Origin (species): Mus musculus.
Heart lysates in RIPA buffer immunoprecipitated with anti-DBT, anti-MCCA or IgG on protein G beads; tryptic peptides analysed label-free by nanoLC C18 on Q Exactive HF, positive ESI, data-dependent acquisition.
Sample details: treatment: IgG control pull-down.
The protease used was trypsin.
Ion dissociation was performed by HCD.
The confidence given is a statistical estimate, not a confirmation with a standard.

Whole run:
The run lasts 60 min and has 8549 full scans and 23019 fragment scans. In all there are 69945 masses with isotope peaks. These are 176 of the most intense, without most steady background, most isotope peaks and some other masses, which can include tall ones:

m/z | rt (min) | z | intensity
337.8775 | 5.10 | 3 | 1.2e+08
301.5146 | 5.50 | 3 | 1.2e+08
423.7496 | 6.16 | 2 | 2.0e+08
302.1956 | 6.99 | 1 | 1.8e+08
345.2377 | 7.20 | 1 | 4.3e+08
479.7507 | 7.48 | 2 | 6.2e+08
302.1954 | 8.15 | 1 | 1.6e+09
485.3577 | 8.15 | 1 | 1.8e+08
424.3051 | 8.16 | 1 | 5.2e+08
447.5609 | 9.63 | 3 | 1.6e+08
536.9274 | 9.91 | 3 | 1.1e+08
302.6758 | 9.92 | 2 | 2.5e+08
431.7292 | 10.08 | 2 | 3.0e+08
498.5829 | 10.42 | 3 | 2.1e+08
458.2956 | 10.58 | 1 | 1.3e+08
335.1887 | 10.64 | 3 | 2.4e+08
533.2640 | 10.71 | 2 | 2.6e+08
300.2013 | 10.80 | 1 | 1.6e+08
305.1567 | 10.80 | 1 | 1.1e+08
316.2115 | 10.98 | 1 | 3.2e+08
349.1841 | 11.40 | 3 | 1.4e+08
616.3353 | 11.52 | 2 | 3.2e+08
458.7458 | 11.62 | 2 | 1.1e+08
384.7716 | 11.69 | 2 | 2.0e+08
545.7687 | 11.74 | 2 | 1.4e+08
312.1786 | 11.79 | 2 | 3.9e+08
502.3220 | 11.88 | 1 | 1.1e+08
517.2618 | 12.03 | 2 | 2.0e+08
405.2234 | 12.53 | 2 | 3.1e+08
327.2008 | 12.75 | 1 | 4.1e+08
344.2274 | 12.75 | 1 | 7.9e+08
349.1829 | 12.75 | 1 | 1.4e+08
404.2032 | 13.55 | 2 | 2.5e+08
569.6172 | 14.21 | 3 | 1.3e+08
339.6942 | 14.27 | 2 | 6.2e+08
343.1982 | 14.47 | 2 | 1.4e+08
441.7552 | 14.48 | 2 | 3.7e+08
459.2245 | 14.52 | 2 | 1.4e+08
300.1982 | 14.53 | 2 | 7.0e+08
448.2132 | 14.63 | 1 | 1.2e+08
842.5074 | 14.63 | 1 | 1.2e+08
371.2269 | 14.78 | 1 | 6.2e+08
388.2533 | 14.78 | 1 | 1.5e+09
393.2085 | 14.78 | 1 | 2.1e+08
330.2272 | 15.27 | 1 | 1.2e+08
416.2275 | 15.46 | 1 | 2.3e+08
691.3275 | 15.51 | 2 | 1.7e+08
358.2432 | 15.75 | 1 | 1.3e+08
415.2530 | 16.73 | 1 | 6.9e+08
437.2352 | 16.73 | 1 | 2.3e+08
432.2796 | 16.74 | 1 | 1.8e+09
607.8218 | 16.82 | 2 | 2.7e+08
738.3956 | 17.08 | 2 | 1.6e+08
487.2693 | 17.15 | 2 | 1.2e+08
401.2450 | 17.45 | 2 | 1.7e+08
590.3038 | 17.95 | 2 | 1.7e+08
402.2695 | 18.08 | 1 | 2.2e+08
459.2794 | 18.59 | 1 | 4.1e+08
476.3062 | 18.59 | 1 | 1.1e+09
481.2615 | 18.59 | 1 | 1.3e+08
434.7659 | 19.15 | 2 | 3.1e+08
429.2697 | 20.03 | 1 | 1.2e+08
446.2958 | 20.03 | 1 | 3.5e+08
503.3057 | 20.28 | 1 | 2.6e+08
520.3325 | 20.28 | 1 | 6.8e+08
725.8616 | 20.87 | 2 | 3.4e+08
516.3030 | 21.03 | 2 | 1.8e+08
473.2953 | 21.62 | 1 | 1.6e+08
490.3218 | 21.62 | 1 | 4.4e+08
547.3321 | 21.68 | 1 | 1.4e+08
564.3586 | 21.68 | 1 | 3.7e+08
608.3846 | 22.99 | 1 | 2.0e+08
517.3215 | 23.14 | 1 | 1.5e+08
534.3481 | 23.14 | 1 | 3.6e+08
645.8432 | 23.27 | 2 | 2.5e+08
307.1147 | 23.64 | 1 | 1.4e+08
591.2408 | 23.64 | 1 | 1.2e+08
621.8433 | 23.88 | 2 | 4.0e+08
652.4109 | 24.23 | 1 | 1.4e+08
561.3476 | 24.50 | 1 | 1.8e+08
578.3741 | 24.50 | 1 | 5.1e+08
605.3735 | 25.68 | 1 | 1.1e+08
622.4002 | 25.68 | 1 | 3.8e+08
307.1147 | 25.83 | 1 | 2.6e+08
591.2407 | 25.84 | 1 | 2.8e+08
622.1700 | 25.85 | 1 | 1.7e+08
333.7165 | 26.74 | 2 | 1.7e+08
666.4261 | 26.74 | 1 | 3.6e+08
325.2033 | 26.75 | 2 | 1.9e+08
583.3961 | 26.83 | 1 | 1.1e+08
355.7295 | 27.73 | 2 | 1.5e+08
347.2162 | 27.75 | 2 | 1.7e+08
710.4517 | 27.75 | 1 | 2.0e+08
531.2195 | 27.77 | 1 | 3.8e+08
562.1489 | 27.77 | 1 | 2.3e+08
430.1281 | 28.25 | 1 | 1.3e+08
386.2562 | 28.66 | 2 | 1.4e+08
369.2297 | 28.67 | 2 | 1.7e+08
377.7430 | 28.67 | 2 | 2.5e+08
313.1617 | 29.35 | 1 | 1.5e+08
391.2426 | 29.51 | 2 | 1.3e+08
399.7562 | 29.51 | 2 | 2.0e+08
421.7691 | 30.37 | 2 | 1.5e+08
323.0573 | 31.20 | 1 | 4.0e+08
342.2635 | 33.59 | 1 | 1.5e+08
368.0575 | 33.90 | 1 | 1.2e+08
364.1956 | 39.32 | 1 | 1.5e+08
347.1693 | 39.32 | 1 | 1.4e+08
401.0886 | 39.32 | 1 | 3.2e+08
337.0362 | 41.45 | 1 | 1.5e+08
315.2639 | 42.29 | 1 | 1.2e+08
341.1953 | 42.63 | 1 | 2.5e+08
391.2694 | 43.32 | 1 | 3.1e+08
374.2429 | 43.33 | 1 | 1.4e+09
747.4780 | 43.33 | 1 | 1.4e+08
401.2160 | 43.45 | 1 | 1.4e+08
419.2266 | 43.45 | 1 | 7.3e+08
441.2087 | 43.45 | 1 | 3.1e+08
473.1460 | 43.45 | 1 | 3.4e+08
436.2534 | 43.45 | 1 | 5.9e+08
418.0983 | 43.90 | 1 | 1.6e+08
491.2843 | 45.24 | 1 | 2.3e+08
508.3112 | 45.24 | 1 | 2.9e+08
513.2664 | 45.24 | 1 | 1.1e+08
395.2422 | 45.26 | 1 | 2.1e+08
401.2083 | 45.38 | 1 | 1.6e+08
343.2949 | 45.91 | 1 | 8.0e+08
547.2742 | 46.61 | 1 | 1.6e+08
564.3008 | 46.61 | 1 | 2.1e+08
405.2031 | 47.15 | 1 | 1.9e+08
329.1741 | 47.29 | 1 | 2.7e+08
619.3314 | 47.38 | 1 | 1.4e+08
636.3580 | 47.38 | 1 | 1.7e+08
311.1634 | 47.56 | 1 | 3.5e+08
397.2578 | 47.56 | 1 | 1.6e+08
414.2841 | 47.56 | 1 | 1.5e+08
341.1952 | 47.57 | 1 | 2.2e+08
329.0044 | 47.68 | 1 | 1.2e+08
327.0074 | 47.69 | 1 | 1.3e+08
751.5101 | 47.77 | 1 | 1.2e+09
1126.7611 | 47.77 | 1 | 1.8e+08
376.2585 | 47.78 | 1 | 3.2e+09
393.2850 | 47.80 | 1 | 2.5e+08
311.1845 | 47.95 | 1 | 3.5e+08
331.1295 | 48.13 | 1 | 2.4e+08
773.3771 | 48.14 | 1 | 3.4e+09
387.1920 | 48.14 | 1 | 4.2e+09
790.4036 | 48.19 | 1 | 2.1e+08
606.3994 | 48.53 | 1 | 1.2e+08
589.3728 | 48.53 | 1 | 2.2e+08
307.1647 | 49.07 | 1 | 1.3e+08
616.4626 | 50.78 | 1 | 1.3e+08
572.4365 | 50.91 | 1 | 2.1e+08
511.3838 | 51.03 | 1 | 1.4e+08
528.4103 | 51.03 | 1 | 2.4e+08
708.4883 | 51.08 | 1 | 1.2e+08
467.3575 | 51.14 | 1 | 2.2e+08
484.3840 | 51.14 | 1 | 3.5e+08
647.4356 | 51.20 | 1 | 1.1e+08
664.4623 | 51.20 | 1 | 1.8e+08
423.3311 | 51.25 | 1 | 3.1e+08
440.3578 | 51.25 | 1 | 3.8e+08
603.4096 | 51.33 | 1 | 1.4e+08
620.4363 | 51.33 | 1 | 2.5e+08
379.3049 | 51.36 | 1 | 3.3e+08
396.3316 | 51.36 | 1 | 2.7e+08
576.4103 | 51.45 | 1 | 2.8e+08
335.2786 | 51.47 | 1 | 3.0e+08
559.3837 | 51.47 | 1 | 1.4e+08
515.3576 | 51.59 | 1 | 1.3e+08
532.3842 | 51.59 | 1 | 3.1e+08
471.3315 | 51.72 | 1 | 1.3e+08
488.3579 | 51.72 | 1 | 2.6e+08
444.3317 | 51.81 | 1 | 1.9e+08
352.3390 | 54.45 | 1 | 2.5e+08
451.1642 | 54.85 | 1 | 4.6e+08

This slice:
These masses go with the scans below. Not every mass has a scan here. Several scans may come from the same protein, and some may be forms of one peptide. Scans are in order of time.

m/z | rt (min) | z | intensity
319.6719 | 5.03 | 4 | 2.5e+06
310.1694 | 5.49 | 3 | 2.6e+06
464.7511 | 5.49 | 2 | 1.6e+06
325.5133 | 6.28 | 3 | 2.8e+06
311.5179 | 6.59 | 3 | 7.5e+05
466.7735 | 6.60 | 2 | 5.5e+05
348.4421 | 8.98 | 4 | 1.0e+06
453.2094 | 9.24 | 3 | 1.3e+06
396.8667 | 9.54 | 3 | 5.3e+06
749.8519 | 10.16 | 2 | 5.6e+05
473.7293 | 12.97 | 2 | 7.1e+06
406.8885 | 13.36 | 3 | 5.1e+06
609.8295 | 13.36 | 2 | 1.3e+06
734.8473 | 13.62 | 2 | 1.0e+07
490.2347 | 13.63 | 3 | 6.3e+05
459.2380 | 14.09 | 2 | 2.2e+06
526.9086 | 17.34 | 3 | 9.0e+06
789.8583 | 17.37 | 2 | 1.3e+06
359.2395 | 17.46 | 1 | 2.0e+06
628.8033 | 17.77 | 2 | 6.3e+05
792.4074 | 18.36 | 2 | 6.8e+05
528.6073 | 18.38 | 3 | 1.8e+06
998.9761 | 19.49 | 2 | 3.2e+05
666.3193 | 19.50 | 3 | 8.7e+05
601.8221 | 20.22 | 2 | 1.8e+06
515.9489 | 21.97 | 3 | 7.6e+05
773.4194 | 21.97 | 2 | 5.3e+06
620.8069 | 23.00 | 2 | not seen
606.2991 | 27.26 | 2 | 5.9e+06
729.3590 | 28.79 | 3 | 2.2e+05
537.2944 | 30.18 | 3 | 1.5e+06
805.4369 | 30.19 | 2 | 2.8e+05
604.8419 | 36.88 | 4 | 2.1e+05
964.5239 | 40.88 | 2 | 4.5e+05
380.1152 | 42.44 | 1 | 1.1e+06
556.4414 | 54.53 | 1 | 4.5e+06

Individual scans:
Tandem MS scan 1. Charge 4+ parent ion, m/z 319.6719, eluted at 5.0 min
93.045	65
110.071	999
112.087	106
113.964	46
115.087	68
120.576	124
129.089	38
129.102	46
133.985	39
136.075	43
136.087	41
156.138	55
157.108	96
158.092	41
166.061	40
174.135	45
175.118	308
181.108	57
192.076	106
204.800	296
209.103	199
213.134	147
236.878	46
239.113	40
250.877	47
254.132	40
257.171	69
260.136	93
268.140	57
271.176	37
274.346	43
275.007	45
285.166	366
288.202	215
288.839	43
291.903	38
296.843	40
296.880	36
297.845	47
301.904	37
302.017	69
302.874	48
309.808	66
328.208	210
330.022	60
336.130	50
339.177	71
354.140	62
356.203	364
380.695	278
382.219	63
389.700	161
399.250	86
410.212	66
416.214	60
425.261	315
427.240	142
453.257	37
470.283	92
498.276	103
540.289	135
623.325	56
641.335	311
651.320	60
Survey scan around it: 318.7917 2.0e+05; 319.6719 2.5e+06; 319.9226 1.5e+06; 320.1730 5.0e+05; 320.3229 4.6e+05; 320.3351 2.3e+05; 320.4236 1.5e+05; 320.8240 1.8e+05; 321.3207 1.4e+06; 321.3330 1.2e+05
Likeliest peptide: RQAAAHTDHLR - 0.99
Fragment annotation:
175.118 y1
288.202 y2
425.261 y3
213.134 y3²⁺
540.289 y4
641.335 y5
389.700 y6²⁺
260.136 y6³⁺
285.166 b2
356.203 b3
427.240 b4
498.276 b5
157.108 y1-H2O
158.092 y1-NH3
271.176 y2-NH3
623.325 y5-H2O
380.695 y6-H2O²⁺
416.214 y7-H2O²⁺
268.140 b2-NH3
339.177 b3-NH3
410.212 b4-NH3
257.171 a2
328.208 a3
470.283 a5
181.108 internal-AH-CO
209.103 internal-AH
239.113 internal-HT
336.130 internal-HTD-H2O
354.140 internal-HTD
110.071 immonium H
112.087 immonium R-NH3

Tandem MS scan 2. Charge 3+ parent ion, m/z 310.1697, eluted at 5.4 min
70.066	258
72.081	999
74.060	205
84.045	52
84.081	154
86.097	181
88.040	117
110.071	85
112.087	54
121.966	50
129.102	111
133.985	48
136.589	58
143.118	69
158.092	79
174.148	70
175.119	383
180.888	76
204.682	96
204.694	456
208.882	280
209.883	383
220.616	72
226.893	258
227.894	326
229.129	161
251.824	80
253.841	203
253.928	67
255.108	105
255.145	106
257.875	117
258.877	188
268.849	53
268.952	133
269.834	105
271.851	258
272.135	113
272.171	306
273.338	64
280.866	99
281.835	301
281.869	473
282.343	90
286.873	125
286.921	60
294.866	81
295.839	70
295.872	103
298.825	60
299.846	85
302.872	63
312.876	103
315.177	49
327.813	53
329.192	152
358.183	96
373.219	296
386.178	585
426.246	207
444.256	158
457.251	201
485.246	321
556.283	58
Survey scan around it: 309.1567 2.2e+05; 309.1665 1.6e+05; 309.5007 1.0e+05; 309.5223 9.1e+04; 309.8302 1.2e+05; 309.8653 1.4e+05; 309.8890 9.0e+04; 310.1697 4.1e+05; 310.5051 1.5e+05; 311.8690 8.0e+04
Likeliest peptide: DRNVATPR - 0.99
Fragment annotation:
175.119 y1
272.171 y2
136.589 y2²⁺
373.219 y3
444.256 y4
272.135 b2
386.178 b3
485.246 b4
556.283 b5
158.092 y1-NH3
255.145 y2-NH3
426.246 y4-H2O
255.108 b2-NH3
88.040 a1
358.183 a3
457.251 a4
70.066 immonium P
72.081 immonium V
74.060 immonium T
112.087 immonium R-NH3

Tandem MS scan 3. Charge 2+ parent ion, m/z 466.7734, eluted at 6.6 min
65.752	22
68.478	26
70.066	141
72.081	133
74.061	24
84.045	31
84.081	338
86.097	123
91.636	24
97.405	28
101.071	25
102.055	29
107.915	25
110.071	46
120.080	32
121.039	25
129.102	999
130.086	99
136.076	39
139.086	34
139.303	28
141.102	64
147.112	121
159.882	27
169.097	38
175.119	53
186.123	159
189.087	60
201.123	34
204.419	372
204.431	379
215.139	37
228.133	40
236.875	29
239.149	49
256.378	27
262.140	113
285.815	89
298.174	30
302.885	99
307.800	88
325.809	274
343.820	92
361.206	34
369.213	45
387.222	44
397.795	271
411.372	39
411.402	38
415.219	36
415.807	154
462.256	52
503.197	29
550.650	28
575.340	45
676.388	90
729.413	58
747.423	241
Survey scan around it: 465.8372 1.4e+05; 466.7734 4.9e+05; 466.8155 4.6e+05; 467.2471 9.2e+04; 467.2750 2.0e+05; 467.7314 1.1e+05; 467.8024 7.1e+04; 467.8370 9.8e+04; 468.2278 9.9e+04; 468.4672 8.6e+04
Likeliest peptide: GKATLTVDK - 0.99
Fragment annotation:
147.112 y1
262.140 y2
361.206 y3
462.256 y4
575.340 y5
676.388 y6
747.423 y7
186.123 b2
129.102 y1-H2O
130.086 y1-NH3
729.413 y7-H2O
169.097 b2-NH3
239.149 b3-H2O
387.222 internal-ATLT
72.081 immonium V
74.061 immonium T
84.081 immonium K-NH3
86.097 immonium L/I

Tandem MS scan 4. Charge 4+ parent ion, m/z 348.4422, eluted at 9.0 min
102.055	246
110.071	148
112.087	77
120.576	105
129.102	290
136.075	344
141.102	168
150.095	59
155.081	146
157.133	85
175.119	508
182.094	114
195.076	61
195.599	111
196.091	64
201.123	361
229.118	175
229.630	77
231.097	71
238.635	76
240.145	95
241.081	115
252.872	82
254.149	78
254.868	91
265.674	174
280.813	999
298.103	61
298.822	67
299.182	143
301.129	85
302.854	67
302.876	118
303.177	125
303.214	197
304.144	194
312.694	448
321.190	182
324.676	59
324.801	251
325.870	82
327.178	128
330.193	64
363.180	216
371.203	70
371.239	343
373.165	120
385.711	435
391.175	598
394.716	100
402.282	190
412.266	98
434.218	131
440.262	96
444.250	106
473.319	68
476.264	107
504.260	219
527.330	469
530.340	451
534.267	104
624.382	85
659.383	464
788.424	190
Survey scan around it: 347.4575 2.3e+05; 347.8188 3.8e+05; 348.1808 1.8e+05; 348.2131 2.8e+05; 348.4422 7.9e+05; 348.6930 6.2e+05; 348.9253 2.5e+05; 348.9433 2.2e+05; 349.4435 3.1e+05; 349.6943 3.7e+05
Likeliest peptide: RM(ox)SLVEEGAVKR - 0.99
Fragment annotation:
175.119 y1
303.214 y2
402.282 y3
473.319 y4
530.340 y5
265.674 y5²⁺
659.383 y6
330.193 y6²⁺
788.424 y7
394.716 y7²⁺
444.250 y8²⁺
304.144 b2
391.175 b3
196.091 b3²⁺
504.260 b4
321.190 y6-H2O²⁺
385.711 y7-H2O²⁺
240.145 b2-CH4SO
327.178 b3-CH4SO
373.165 b3-H2O
440.262 b4-CH4SO
363.180 a3
476.264 a4
102.055 immonium E
112.087 immonium R-NH3

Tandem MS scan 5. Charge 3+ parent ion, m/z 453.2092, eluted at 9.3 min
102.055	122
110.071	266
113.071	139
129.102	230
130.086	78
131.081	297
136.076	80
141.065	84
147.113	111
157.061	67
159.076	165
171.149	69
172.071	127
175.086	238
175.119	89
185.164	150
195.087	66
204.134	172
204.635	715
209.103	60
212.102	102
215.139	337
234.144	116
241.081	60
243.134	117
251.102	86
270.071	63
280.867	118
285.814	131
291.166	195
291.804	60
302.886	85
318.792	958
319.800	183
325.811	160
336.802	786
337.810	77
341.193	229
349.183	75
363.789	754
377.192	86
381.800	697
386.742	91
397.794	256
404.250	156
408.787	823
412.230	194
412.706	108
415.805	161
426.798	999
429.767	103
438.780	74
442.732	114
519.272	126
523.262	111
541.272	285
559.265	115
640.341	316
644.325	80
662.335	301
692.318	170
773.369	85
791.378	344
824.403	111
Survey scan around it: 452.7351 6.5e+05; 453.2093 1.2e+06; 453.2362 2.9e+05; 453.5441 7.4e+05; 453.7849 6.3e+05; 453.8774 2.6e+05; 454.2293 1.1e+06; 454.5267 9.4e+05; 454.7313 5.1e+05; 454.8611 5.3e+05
Likeliest peptide: unknown

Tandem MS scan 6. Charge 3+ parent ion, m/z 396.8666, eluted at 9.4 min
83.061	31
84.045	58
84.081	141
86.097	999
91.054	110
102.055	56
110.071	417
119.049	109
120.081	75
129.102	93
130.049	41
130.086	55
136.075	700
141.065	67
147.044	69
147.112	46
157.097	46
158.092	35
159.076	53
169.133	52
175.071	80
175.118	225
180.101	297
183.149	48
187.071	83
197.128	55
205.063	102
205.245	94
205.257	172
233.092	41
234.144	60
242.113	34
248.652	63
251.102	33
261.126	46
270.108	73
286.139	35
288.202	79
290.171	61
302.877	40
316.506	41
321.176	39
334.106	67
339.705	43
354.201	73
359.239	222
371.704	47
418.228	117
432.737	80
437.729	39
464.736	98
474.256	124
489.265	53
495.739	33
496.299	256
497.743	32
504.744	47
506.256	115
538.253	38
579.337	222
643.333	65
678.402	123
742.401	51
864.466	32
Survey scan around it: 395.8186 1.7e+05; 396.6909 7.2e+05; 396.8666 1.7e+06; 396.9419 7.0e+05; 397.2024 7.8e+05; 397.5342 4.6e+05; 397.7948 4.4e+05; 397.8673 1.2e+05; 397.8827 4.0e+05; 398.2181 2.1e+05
Likeliest peptide: IM(ox)GEVM(ox)HALR - 0.99
Fragment annotation:
175.118 y1
288.202 y2
359.239 y3
496.299 y4
248.652 y4²⁺
643.333 y5
742.401 y6
371.704 y6²⁺
464.736 y8²⁺
538.253 y9²⁺
261.126 b2
158.092 y1-NH3
579.337 y5-CH4SO
678.402 y6-CH4SO
339.705 y6-CH4SO²⁺
864.466 y8-CH4SO
432.737 y8-CH4SO²⁺
506.256 y9-CH4SO²⁺
197.128 b2-CH4SO
286.139 internal-GEV
334.106 internal-M(ox)GE
84.045 immonium E-H2O
86.097 immonium L/I
102.055 immonium E
110.071 immonium H

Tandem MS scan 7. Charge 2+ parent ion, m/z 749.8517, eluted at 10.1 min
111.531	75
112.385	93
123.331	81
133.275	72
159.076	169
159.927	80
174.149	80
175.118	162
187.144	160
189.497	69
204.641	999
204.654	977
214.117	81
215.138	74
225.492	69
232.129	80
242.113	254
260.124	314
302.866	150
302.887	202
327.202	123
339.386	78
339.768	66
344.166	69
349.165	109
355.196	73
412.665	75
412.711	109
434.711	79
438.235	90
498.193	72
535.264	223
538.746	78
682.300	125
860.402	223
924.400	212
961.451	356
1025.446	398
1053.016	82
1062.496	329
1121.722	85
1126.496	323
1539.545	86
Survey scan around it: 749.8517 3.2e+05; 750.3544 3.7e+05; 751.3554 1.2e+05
Likeliest peptide: TGTLTTNQM(ox)SVC(pam)R - 0.90
Fragment annotation:
175.118 y1
349.165 y2
535.264 y4
682.300 y5
924.400 y7
1025.446 y8
1126.496 y9
159.076 b2
260.124 b3
860.402 y7-CH4SO
961.451 y8-CH4SO
1062.496 y9-CH4SO
242.113 b3-H2O
355.196 b4-H2O
232.129 a3

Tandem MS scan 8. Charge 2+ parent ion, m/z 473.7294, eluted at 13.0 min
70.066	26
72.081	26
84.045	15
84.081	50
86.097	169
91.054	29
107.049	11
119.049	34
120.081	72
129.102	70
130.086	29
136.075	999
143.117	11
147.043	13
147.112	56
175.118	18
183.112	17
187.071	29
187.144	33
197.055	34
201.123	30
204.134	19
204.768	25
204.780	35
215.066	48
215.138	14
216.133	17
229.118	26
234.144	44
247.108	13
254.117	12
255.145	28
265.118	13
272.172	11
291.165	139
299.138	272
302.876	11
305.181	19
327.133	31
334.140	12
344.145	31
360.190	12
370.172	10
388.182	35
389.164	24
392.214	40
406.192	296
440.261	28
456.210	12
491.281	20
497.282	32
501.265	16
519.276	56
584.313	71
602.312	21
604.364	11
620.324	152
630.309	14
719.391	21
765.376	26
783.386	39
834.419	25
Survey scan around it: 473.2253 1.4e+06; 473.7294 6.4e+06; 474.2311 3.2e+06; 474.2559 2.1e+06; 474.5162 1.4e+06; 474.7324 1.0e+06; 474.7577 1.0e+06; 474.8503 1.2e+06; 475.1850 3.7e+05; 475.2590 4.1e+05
Likeliest peptide: YYTLN(deam)GSK - 0.99
Fragment annotation:
147.112 y1
234.144 y2
291.165 y3
406.192 y4
519.276 y5
620.324 y6
783.386 y7
327.133 b2
129.102 y1-H2O
130.086 y1-NH3
216.133 y2-H2O
388.182 y4-H2O
389.164 y4-NH3
501.265 y5-H2O
602.312 y6-H2O
765.376 y7-H2O
299.138 a2
187.144 internal-TL-CO
201.123 internal-LN(deam)-CO
215.138 internal-TL
229.118 internal-LN(deam)
247.108 internal-YT-H2O
265.118 internal-YT
84.081 immonium K-NH3
86.097 immonium L/I
136.075 immonium Y

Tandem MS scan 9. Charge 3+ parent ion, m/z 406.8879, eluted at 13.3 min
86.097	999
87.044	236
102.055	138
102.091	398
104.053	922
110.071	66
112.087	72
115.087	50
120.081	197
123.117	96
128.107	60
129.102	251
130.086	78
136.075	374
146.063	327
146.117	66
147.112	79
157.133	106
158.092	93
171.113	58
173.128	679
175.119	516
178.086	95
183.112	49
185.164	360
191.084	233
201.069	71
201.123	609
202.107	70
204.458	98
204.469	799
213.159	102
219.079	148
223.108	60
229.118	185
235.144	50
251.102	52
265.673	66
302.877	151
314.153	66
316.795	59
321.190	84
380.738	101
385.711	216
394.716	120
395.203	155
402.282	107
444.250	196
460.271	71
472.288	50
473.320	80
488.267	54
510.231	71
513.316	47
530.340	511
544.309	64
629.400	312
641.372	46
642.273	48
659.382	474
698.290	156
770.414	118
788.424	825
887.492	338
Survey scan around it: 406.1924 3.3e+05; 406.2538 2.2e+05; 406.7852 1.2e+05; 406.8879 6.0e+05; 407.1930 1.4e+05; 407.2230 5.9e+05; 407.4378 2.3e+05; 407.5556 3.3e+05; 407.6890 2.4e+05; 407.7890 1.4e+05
Relative to scan 4, this peptide measures about 172.10 Da lighter. Recurring here: that scan's y3, y4, y5, y5²⁺, y6, y7, y7²⁺ and y8²⁺. Moved by the same mass: that scan's b3 to 219.079 (b2 here).
Likeliest peptide: MSLVEEGAVKR - 0.99
Fragment annotation:
175.119 y1
402.282 y3
473.320 y4
530.340 y5
265.673 y5²⁺
659.382 y6
788.424 y7
394.716 y7²⁺
887.492 y8
444.250 y8²⁺
544.309 y10²⁺
219.079 b2
158.092 y1-NH3
513.316 y5-NH3
641.372 y6-H2O
321.190 y6-H2O²⁺
770.414 y7-H2O
385.711 y7-H2O²⁺
201.069 b2-H2O
314.153 b3-H2O
191.084 a2
171.113 internal-AV
173.128 internal-SL-CO
183.112 internal-SL-H2O
185.164 internal-LV-CO
201.123 internal-SL
213.159 internal-LV
229.118 internal-VE
86.097 immonium L/I
102.055 immonium E
104.053 immonium M
112.087 immonium R-NH3

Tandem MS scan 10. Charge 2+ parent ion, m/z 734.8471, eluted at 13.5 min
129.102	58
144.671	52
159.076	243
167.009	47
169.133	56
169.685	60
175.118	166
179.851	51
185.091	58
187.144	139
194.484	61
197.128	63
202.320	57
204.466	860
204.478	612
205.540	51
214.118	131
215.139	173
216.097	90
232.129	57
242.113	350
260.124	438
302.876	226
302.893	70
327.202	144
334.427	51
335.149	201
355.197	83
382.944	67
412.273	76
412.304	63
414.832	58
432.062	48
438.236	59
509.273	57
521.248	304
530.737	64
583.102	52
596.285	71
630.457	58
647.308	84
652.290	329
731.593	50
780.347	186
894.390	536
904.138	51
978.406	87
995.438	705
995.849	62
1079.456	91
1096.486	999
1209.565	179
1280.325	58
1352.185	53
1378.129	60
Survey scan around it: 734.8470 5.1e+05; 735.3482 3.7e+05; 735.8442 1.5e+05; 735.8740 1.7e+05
Compared with scan 7, the neutral mass is about 30.01 Da lighter. Shared peaks include that scan's b2, b3 and y1. Moved by the same mass: that scan's y5 to 652.290, y7 to 894.390, y8 to 995.438, y9 to 1096.486.
Likeliest peptide: TGTLTTNQMSVC(cam)R - 0.99
Fragment annotation:
175.118 y1
335.149 y2
521.248 y4
652.290 y5
780.347 y6
894.390 y7
995.438 y8
1096.486 y9
1209.565 y10
159.076 b2
260.124 b3
978.406 y8-NH3
1079.456 y9-NH3
596.285 y10-H2O²⁺
242.113 b3-H2O
355.197 b4-H2O
232.129 a3
187.144 internal-TL-CO
197.128 internal-TL-H2O
215.139 internal-TL
216.097 internal-TN

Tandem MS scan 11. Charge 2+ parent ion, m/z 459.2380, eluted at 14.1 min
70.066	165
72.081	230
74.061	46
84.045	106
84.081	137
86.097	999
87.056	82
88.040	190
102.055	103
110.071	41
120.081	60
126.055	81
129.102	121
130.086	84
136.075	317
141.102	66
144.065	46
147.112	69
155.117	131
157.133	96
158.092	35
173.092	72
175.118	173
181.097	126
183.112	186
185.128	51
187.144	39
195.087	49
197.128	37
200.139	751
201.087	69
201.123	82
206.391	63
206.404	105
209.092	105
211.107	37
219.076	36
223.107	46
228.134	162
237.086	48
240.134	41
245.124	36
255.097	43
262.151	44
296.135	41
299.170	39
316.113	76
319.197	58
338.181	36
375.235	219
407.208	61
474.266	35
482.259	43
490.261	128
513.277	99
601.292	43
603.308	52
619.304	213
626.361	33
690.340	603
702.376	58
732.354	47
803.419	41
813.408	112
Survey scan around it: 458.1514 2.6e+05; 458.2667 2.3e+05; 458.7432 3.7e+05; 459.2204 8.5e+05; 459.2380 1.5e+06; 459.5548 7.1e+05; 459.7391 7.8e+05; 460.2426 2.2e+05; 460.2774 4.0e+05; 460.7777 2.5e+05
Likeliest peptide: NLAEN(deam)ISR - 0.99
Fragment annotation:
175.118 y1
262.151 y2
375.235 y3
490.261 y4
619.304 y5
690.340 y6
803.419 y7
228.134 b2
299.170 b3
158.092 y1-NH3
245.124 y2-NH3
601.292 y5-H2O
211.107 b2-NH3
87.056 a1
200.139 a2
157.133 internal-LA-CO
173.092 internal-AE-CO
183.112 internal-IS-H2O
185.128 internal-LA
201.087 internal-AE
201.123 internal-IS
316.113 internal-AEN(deam)
84.045 immonium E-H2O
86.097 immonium L/I
102.055 immonium E

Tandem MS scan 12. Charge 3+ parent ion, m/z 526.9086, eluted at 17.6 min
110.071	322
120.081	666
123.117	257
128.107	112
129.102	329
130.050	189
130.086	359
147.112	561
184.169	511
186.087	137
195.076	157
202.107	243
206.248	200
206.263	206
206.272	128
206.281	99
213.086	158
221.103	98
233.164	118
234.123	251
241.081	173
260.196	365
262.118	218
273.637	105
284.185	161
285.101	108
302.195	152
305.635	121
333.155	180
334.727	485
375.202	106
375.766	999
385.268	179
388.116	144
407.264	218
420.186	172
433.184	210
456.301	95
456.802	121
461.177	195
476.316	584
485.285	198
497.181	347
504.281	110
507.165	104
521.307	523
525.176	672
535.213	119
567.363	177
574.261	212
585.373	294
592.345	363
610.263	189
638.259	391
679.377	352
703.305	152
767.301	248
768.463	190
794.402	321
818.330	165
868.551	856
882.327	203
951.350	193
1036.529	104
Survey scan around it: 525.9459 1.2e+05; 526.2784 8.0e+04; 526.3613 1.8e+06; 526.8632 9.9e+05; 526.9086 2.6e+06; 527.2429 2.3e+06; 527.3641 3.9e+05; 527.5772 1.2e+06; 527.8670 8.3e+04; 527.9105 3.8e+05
Likeliest peptide: EEM(ox)HLEDSANFIK - 0.99
Fragment annotation:
147.112 y1
260.196 y2
407.264 y3
521.307 y4
592.345 y5
679.377 y6
794.402 y7
1036.529 y9
129.102 y1-H2O
130.086 y1-NH3
504.281 y4-NH3
241.081 b2-H2O
388.116 b3-H2O
525.176 b4-H2O
638.259 b5-H2O
767.301 b6-H2O
882.327 b7-H2O
333.155 internal-ANF
375.202 internal-NFI
420.186 internal-SANF
110.071 immonium H
120.081 immonium F

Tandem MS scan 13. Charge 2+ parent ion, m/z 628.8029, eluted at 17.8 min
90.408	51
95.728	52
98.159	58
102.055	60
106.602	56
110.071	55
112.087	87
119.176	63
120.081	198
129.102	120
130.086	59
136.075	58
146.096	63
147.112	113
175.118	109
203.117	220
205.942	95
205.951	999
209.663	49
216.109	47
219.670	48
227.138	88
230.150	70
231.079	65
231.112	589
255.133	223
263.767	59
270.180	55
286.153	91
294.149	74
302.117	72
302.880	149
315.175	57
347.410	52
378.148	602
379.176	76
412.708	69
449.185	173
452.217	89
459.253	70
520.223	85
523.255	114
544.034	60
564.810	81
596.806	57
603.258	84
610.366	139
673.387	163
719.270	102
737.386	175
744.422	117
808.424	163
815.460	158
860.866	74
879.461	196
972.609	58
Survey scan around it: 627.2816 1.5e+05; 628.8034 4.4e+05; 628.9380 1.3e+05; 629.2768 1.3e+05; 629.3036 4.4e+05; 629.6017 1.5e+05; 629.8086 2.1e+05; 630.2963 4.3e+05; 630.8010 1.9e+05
Likeliest peptide: (ac)-FGMAATLAGTM(ox)K - 0.90
Fragment annotation:
147.112 y1
294.149 y2
452.217 y4
523.255 y5
737.386 y7
808.424 y8
879.461 y9
378.148 b3
449.185 b4
520.223 b5
129.102 y1-H2O
130.086 y1-NH3
230.150 y2-CH4SO
459.253 y5-CH4SO
673.387 y7-CH4SO
744.422 y8-CH4SO
815.460 y9-CH4SO
603.258 b6-H2O
596.806 prec-CH4SO²⁺
120.081 immonium F

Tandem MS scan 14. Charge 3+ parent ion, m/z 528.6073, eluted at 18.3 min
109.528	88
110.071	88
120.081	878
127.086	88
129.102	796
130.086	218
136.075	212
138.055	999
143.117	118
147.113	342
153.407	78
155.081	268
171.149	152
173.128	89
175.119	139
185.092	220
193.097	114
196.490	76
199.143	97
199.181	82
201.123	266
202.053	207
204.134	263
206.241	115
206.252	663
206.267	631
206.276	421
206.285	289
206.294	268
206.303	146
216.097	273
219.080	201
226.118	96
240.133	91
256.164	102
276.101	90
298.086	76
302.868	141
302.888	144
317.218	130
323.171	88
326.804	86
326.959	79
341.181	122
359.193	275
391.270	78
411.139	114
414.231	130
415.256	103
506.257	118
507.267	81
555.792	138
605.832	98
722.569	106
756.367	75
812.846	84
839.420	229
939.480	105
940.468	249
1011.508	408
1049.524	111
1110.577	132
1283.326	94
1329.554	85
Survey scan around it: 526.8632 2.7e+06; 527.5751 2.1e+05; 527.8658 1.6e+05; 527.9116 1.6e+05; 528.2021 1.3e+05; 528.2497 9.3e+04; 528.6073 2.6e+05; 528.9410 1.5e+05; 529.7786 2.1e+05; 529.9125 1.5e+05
Likeliest peptide: AM(ox)GVVVATGVNTEIGK and a sodium ion in place of a proton (+21.982 Da), position not fixed by the fragments - 0.90
Fragment annotation:
147.113 y1
204.134 y2
317.218 y3
839.420 y8
940.468 y9
1011.508 y10
506.257 y10²⁺
1110.577 y11
555.792 y11²⁺
219.080 b2
276.101 b3
129.102 y1-H2O
130.086 y1-NH3
155.081 b2-CH4SO

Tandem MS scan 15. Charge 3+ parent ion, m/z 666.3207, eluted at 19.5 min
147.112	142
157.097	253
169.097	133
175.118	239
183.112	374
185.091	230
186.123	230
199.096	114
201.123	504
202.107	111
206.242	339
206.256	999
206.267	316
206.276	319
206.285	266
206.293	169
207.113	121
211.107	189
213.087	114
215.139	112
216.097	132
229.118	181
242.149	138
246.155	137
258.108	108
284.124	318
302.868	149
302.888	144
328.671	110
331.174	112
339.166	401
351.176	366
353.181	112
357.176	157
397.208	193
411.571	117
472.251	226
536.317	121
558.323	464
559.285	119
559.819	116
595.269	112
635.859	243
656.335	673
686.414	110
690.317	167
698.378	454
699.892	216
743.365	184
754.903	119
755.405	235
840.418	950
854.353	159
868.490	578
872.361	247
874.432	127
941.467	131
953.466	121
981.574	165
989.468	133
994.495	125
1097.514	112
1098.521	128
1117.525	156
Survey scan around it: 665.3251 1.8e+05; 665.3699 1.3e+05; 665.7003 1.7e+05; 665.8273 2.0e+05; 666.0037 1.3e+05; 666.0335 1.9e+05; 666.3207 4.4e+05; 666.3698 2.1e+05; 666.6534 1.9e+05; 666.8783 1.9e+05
Likeliest peptide: DPALDTN(deam)GSLATPSPSPEAR - 0.90
Fragment annotation:
175.118 y1
246.155 y2
472.251 y4
559.285 y5
656.335 y6
328.671 y6²⁺
743.365 y7
840.418 y8
941.467 y9
213.087 b2
284.124 b3
397.208 b4
872.361 b9
994.495 y10-H2O
595.269 b6-H2O
854.353 b9-H2O
185.091 a2
357.176 internal-ATPS

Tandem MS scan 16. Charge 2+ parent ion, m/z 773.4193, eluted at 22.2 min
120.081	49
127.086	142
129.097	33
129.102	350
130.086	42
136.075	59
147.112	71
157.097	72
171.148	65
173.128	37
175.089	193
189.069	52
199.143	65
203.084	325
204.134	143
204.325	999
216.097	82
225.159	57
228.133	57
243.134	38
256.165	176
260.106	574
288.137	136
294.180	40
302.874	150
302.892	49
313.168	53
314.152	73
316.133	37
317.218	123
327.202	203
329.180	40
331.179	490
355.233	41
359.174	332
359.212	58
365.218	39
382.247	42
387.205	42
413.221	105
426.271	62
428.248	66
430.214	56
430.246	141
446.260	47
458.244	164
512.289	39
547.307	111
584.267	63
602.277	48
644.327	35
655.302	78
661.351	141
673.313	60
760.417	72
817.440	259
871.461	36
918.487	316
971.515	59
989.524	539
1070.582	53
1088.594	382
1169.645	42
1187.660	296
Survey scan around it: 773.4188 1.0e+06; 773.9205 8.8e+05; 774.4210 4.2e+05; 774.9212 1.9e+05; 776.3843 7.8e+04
Against scan 14, this peptide measures about 37.98 Da lighter. Shared peaks include scan 14's y1, y2 and y3.
Likeliest peptide: AMGVVVATGVNTEIGK - 0.99
Fragment annotation:
147.112 y1
204.134 y2
317.218 y3
446.260 y4
547.307 y5
661.351 y6
760.417 y7
817.440 y8
918.487 y9
989.524 y10
1088.594 y11
1187.660 y12
203.084 b2
260.106 b3
359.174 b4
458.244 b5
129.102 y1-H2O
130.086 y1-NH3
428.248 y4-H2O
644.327 y6-NH3
971.515 y10-H2O
1070.582 y11-H2O
1169.645 y12-H2O
175.089 a2
331.179 a4
430.246 a5
157.097 internal-GV
171.148 internal-VV-CO
189.069 internal-MG
199.143 internal-VV
216.097 internal-NT
243.134 internal-EI
256.165 internal-GVV
288.137 internal-MGV
329.180 internal-VATG
355.233 internal-GVVV
387.205 internal-MGVV

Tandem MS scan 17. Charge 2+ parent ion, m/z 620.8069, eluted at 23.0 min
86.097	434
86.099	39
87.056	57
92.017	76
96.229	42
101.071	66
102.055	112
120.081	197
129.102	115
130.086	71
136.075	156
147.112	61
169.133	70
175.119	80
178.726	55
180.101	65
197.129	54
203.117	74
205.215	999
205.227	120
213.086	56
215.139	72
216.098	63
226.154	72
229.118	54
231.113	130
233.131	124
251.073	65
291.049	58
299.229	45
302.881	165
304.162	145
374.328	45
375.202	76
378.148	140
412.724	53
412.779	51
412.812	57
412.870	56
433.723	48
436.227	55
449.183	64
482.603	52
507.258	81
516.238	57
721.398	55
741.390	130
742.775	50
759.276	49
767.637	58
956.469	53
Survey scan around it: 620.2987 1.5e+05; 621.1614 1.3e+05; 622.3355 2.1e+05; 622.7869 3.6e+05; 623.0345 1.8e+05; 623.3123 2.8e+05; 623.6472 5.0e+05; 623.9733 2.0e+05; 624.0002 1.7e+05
Against scan 13, this peptide measures about 15.99 Da lighter. Recurring here: scan 13's b3, b4 and y1. Moved by the same mass: scan 13's y4 to 436.227, y5 to 507.258, y7 to 721.398.
Likeliest peptide: (+26)-FGM(ox)AATLAGTMK - 0.85
Fragment annotation:
147.112 y1
436.227 y4
507.258 y5
721.398 y7
231.113 b2
378.148 b3
449.183 b4
129.102 y1-H2O
130.086 y1-NH3
741.390 b8-CH4SO
203.117 a2
86.097 immonium L/I
120.081 immonium F

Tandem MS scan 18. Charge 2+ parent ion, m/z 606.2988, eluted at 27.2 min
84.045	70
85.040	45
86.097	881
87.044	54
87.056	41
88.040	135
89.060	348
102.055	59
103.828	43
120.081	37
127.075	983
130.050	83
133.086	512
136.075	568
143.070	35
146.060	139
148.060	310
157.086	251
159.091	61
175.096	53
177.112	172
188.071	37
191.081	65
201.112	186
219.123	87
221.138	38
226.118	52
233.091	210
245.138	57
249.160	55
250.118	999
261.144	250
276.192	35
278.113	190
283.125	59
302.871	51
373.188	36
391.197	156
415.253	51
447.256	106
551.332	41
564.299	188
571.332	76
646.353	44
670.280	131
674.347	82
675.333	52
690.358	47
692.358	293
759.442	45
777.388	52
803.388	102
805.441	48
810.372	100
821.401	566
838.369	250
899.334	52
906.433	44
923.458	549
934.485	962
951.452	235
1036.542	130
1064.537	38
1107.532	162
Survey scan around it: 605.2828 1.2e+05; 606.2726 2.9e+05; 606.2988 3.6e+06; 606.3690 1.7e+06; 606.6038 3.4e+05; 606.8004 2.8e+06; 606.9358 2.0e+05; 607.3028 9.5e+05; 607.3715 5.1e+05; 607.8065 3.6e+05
Likeliest peptide: NYLEQPAILE and a sodium ion in place of a proton (+21.982 Da), position not fixed by the fragments - 0.90
Fragment annotation:
148.060 y1
261.144 y2
821.401 y7
934.485 y8
278.113 b2
391.197 b3
670.280 b5
838.369 b7
951.452 b8
1064.537 b9
130.050 y1-H2O
803.388 y7-H2O
373.188 b3-H2O
87.056 a1
250.118 a2
810.372 a7
923.458 a8
1036.542 a9
226.118 internal-QP
84.045 immonium E-H2O
86.097 immonium L/I
102.055 immonium E
136.075 immonium Y

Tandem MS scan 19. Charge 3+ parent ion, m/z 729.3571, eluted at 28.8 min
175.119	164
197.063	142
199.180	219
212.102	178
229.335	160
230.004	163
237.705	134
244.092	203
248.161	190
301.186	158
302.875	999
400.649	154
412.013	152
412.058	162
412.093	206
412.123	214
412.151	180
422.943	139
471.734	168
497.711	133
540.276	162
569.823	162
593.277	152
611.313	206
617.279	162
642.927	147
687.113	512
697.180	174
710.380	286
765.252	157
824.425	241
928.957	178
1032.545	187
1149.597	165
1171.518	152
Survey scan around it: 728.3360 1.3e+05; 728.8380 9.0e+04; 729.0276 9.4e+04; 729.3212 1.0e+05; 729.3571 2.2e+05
Likeliest peptide: unassigned

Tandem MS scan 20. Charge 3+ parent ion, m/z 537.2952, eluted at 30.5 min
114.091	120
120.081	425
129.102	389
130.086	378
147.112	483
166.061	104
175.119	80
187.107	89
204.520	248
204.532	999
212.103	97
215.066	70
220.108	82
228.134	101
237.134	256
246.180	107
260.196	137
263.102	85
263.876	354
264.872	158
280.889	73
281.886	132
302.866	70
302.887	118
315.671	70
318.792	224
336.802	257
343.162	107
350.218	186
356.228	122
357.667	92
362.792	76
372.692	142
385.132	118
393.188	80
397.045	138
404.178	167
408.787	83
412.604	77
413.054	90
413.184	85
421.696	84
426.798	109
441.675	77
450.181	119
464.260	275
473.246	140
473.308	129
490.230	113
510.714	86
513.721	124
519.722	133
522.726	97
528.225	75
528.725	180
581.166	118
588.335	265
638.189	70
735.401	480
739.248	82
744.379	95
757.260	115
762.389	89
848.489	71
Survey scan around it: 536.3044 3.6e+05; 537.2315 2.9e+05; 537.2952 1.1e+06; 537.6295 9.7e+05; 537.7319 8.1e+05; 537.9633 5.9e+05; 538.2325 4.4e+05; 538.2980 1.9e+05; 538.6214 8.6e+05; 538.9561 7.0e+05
Likeliest peptide: VHINPNSLFDVQVK - 0.99
Fragment annotation:
147.112 y1
246.180 y2
473.308 y4
588.335 y5
735.401 y6
848.489 y7
237.134 b2
350.218 b3
464.260 b4
762.389 b7
129.102 y1-H2O
130.086 y1-NH3
356.228 y3-H2O
744.379 b7-H2O
372.692 b7-H2O²⁺
343.162 internal-DVQ
490.230 internal-FDVQ
120.081 immonium F

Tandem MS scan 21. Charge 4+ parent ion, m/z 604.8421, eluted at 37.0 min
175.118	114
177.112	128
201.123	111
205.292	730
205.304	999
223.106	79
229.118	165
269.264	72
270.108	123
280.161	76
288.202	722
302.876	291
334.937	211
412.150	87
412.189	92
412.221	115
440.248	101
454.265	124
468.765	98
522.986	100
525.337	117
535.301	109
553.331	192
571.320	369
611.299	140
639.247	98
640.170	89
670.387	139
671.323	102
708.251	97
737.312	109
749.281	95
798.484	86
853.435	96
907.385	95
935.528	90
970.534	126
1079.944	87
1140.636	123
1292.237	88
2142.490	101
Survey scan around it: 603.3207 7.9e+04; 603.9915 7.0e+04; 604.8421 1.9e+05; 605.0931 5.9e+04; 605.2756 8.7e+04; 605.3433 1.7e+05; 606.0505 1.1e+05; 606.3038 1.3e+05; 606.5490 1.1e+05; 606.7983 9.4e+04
Likeliest peptide: (+26)-AKDIVPGDIVEIAVGDKVPADIR - 0.80
Fragment annotation:
175.118 y1
288.202 y2
571.320 y5
670.387 y6
798.484 y7
970.534 y9
535.301 y10²⁺
1140.636 y11
454.265 b4
553.331 b5
935.528 b9
525.337 a5
270.108 internal-PGD
440.248 internal-DKVP
611.299 internal-PGDIVE

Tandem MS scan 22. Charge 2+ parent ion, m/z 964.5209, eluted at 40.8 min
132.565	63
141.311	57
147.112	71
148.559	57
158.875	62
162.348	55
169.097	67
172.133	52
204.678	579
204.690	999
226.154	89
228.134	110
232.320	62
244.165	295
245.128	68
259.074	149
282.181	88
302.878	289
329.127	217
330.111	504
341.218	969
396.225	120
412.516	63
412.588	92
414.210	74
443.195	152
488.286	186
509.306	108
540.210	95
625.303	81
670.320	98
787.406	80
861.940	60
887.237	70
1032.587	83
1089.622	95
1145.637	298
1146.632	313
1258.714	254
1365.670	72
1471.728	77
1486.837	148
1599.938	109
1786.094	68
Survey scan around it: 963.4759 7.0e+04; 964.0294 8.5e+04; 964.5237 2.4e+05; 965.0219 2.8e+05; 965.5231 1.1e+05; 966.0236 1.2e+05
Likeliest peptide: no reliable match

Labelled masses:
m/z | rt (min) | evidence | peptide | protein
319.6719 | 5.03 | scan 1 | RQAAAHTDHLR | Immt
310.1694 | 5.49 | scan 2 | DRNVATPR | Pygm (or a close relative)
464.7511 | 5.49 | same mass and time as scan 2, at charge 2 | DRNVATPR | Pygm (or a close relative)
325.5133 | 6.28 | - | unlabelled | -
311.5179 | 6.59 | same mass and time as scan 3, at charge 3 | GKATLTVDK | Igh
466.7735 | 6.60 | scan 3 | GKATLTVDK | Igh
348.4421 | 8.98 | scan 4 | RM(ox)SLVEEGAVKR | Pygm
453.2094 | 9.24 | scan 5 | unlabelled | -
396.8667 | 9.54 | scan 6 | IM(ox)GEVM(ox)HALR | Ldb3
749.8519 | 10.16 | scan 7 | TGTLTTNQM(ox)SVC(pam)R | Atp2a2 (or a close relative)
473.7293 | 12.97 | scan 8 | YYTLN(deam)GSK | Acadvl
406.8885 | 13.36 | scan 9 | MSLVEEGAVKR | Pygm
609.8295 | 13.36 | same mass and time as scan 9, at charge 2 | MSLVEEGAVKR | Pygm
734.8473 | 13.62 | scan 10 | TGTLTTNQMSVC(cam)R | Atp2a2 (or a close relative)
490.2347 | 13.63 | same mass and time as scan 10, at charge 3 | TGTLTTNQMSVC(cam)R | Atp2a2 (or a close relative)
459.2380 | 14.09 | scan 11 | NLAEN(deam)ISR | Pygm (or a close relative)
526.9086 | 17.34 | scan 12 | EEM(ox)HLEDSANFIK | Atp2a2
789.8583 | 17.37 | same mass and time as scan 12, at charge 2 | EEM(ox)HLEDSANFIK | Atp2a2
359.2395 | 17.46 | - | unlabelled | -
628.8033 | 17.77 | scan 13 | (ac)-FGMAATLAGTM(ox)K | Acadvl
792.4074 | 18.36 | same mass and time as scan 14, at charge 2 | AM(ox)GVVVATGVNTEIGK with a sodium ion in place of a proton (+21.982 Da) (unlocalised) | Atp2a2
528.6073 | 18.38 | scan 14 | AM(ox)GVVVATGVNTEIGK with a sodium ion in place of a proton (+21.982 Da) (unlocalised) | Atp2a2
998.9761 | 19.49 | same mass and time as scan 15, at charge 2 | DPALDTN(deam)GSLATPSPSPEAR | Ldb3
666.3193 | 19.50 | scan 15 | DPALDTN(deam)GSLATPSPSPEAR | Ldb3
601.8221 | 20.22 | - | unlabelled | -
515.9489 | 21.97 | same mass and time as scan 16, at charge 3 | AMGVVVATGVNTEIGK | Atp2a2
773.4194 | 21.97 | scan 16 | AMGVVVATGVNTEIGK | Atp2a2
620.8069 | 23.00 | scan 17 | (+26)-FGM(ox)AATLAGTMK | Acadvl
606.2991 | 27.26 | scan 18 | NYLEQPAILE with a sodium ion in place of a proton (+21.982 Da) (unlocalised) | a variant or close relative of Atp2a2
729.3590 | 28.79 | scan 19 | unlabelled | -
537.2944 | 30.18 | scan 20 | VHINPNSLFDVQVK | Pygm
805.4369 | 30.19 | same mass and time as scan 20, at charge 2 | VHINPNSLFDVQVK | Pygm
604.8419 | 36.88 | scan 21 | (+26)-AKDIVPGDIVEIAVGDKVPADIR (uncertain) | Atp2a2, if the peptide is right
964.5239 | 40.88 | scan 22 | unlabelled | -
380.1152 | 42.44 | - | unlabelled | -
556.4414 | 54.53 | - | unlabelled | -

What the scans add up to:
- Scans 2, 4, 9, 11 and 20: 5 peptides of Glycogen phosphorylase, muscle form (Pygm, Q9WUB3). These scans cover residues 43-50, 271-278, 428-439 and 556-569 of its 842 residues. 2 of the peptides could also come from a close relative.
- Scans 6 and 15: 2 peptides of LIM domain-binding protein 3 (Ldb3, Q9JKS4). These scans cover residues 108-127 and 613-622 of its 723 residues.
- Scans 7, 10, 12, 14, 16 and 18: 4 peptides of Sarcoplasmic/endoplasmic reticulum calcium ATPase 2 (Atp2a2, O55143) or of its close relatives. Scan 21 may belong here too.
- Scans 8, 13 and 17: 2 peptides of Very long-chain specific acyl-CoA dehydrogenase, mitochondrial (Acadvl, P50544). These scans cover residues 241-248 and 343-354 of its 656 residues.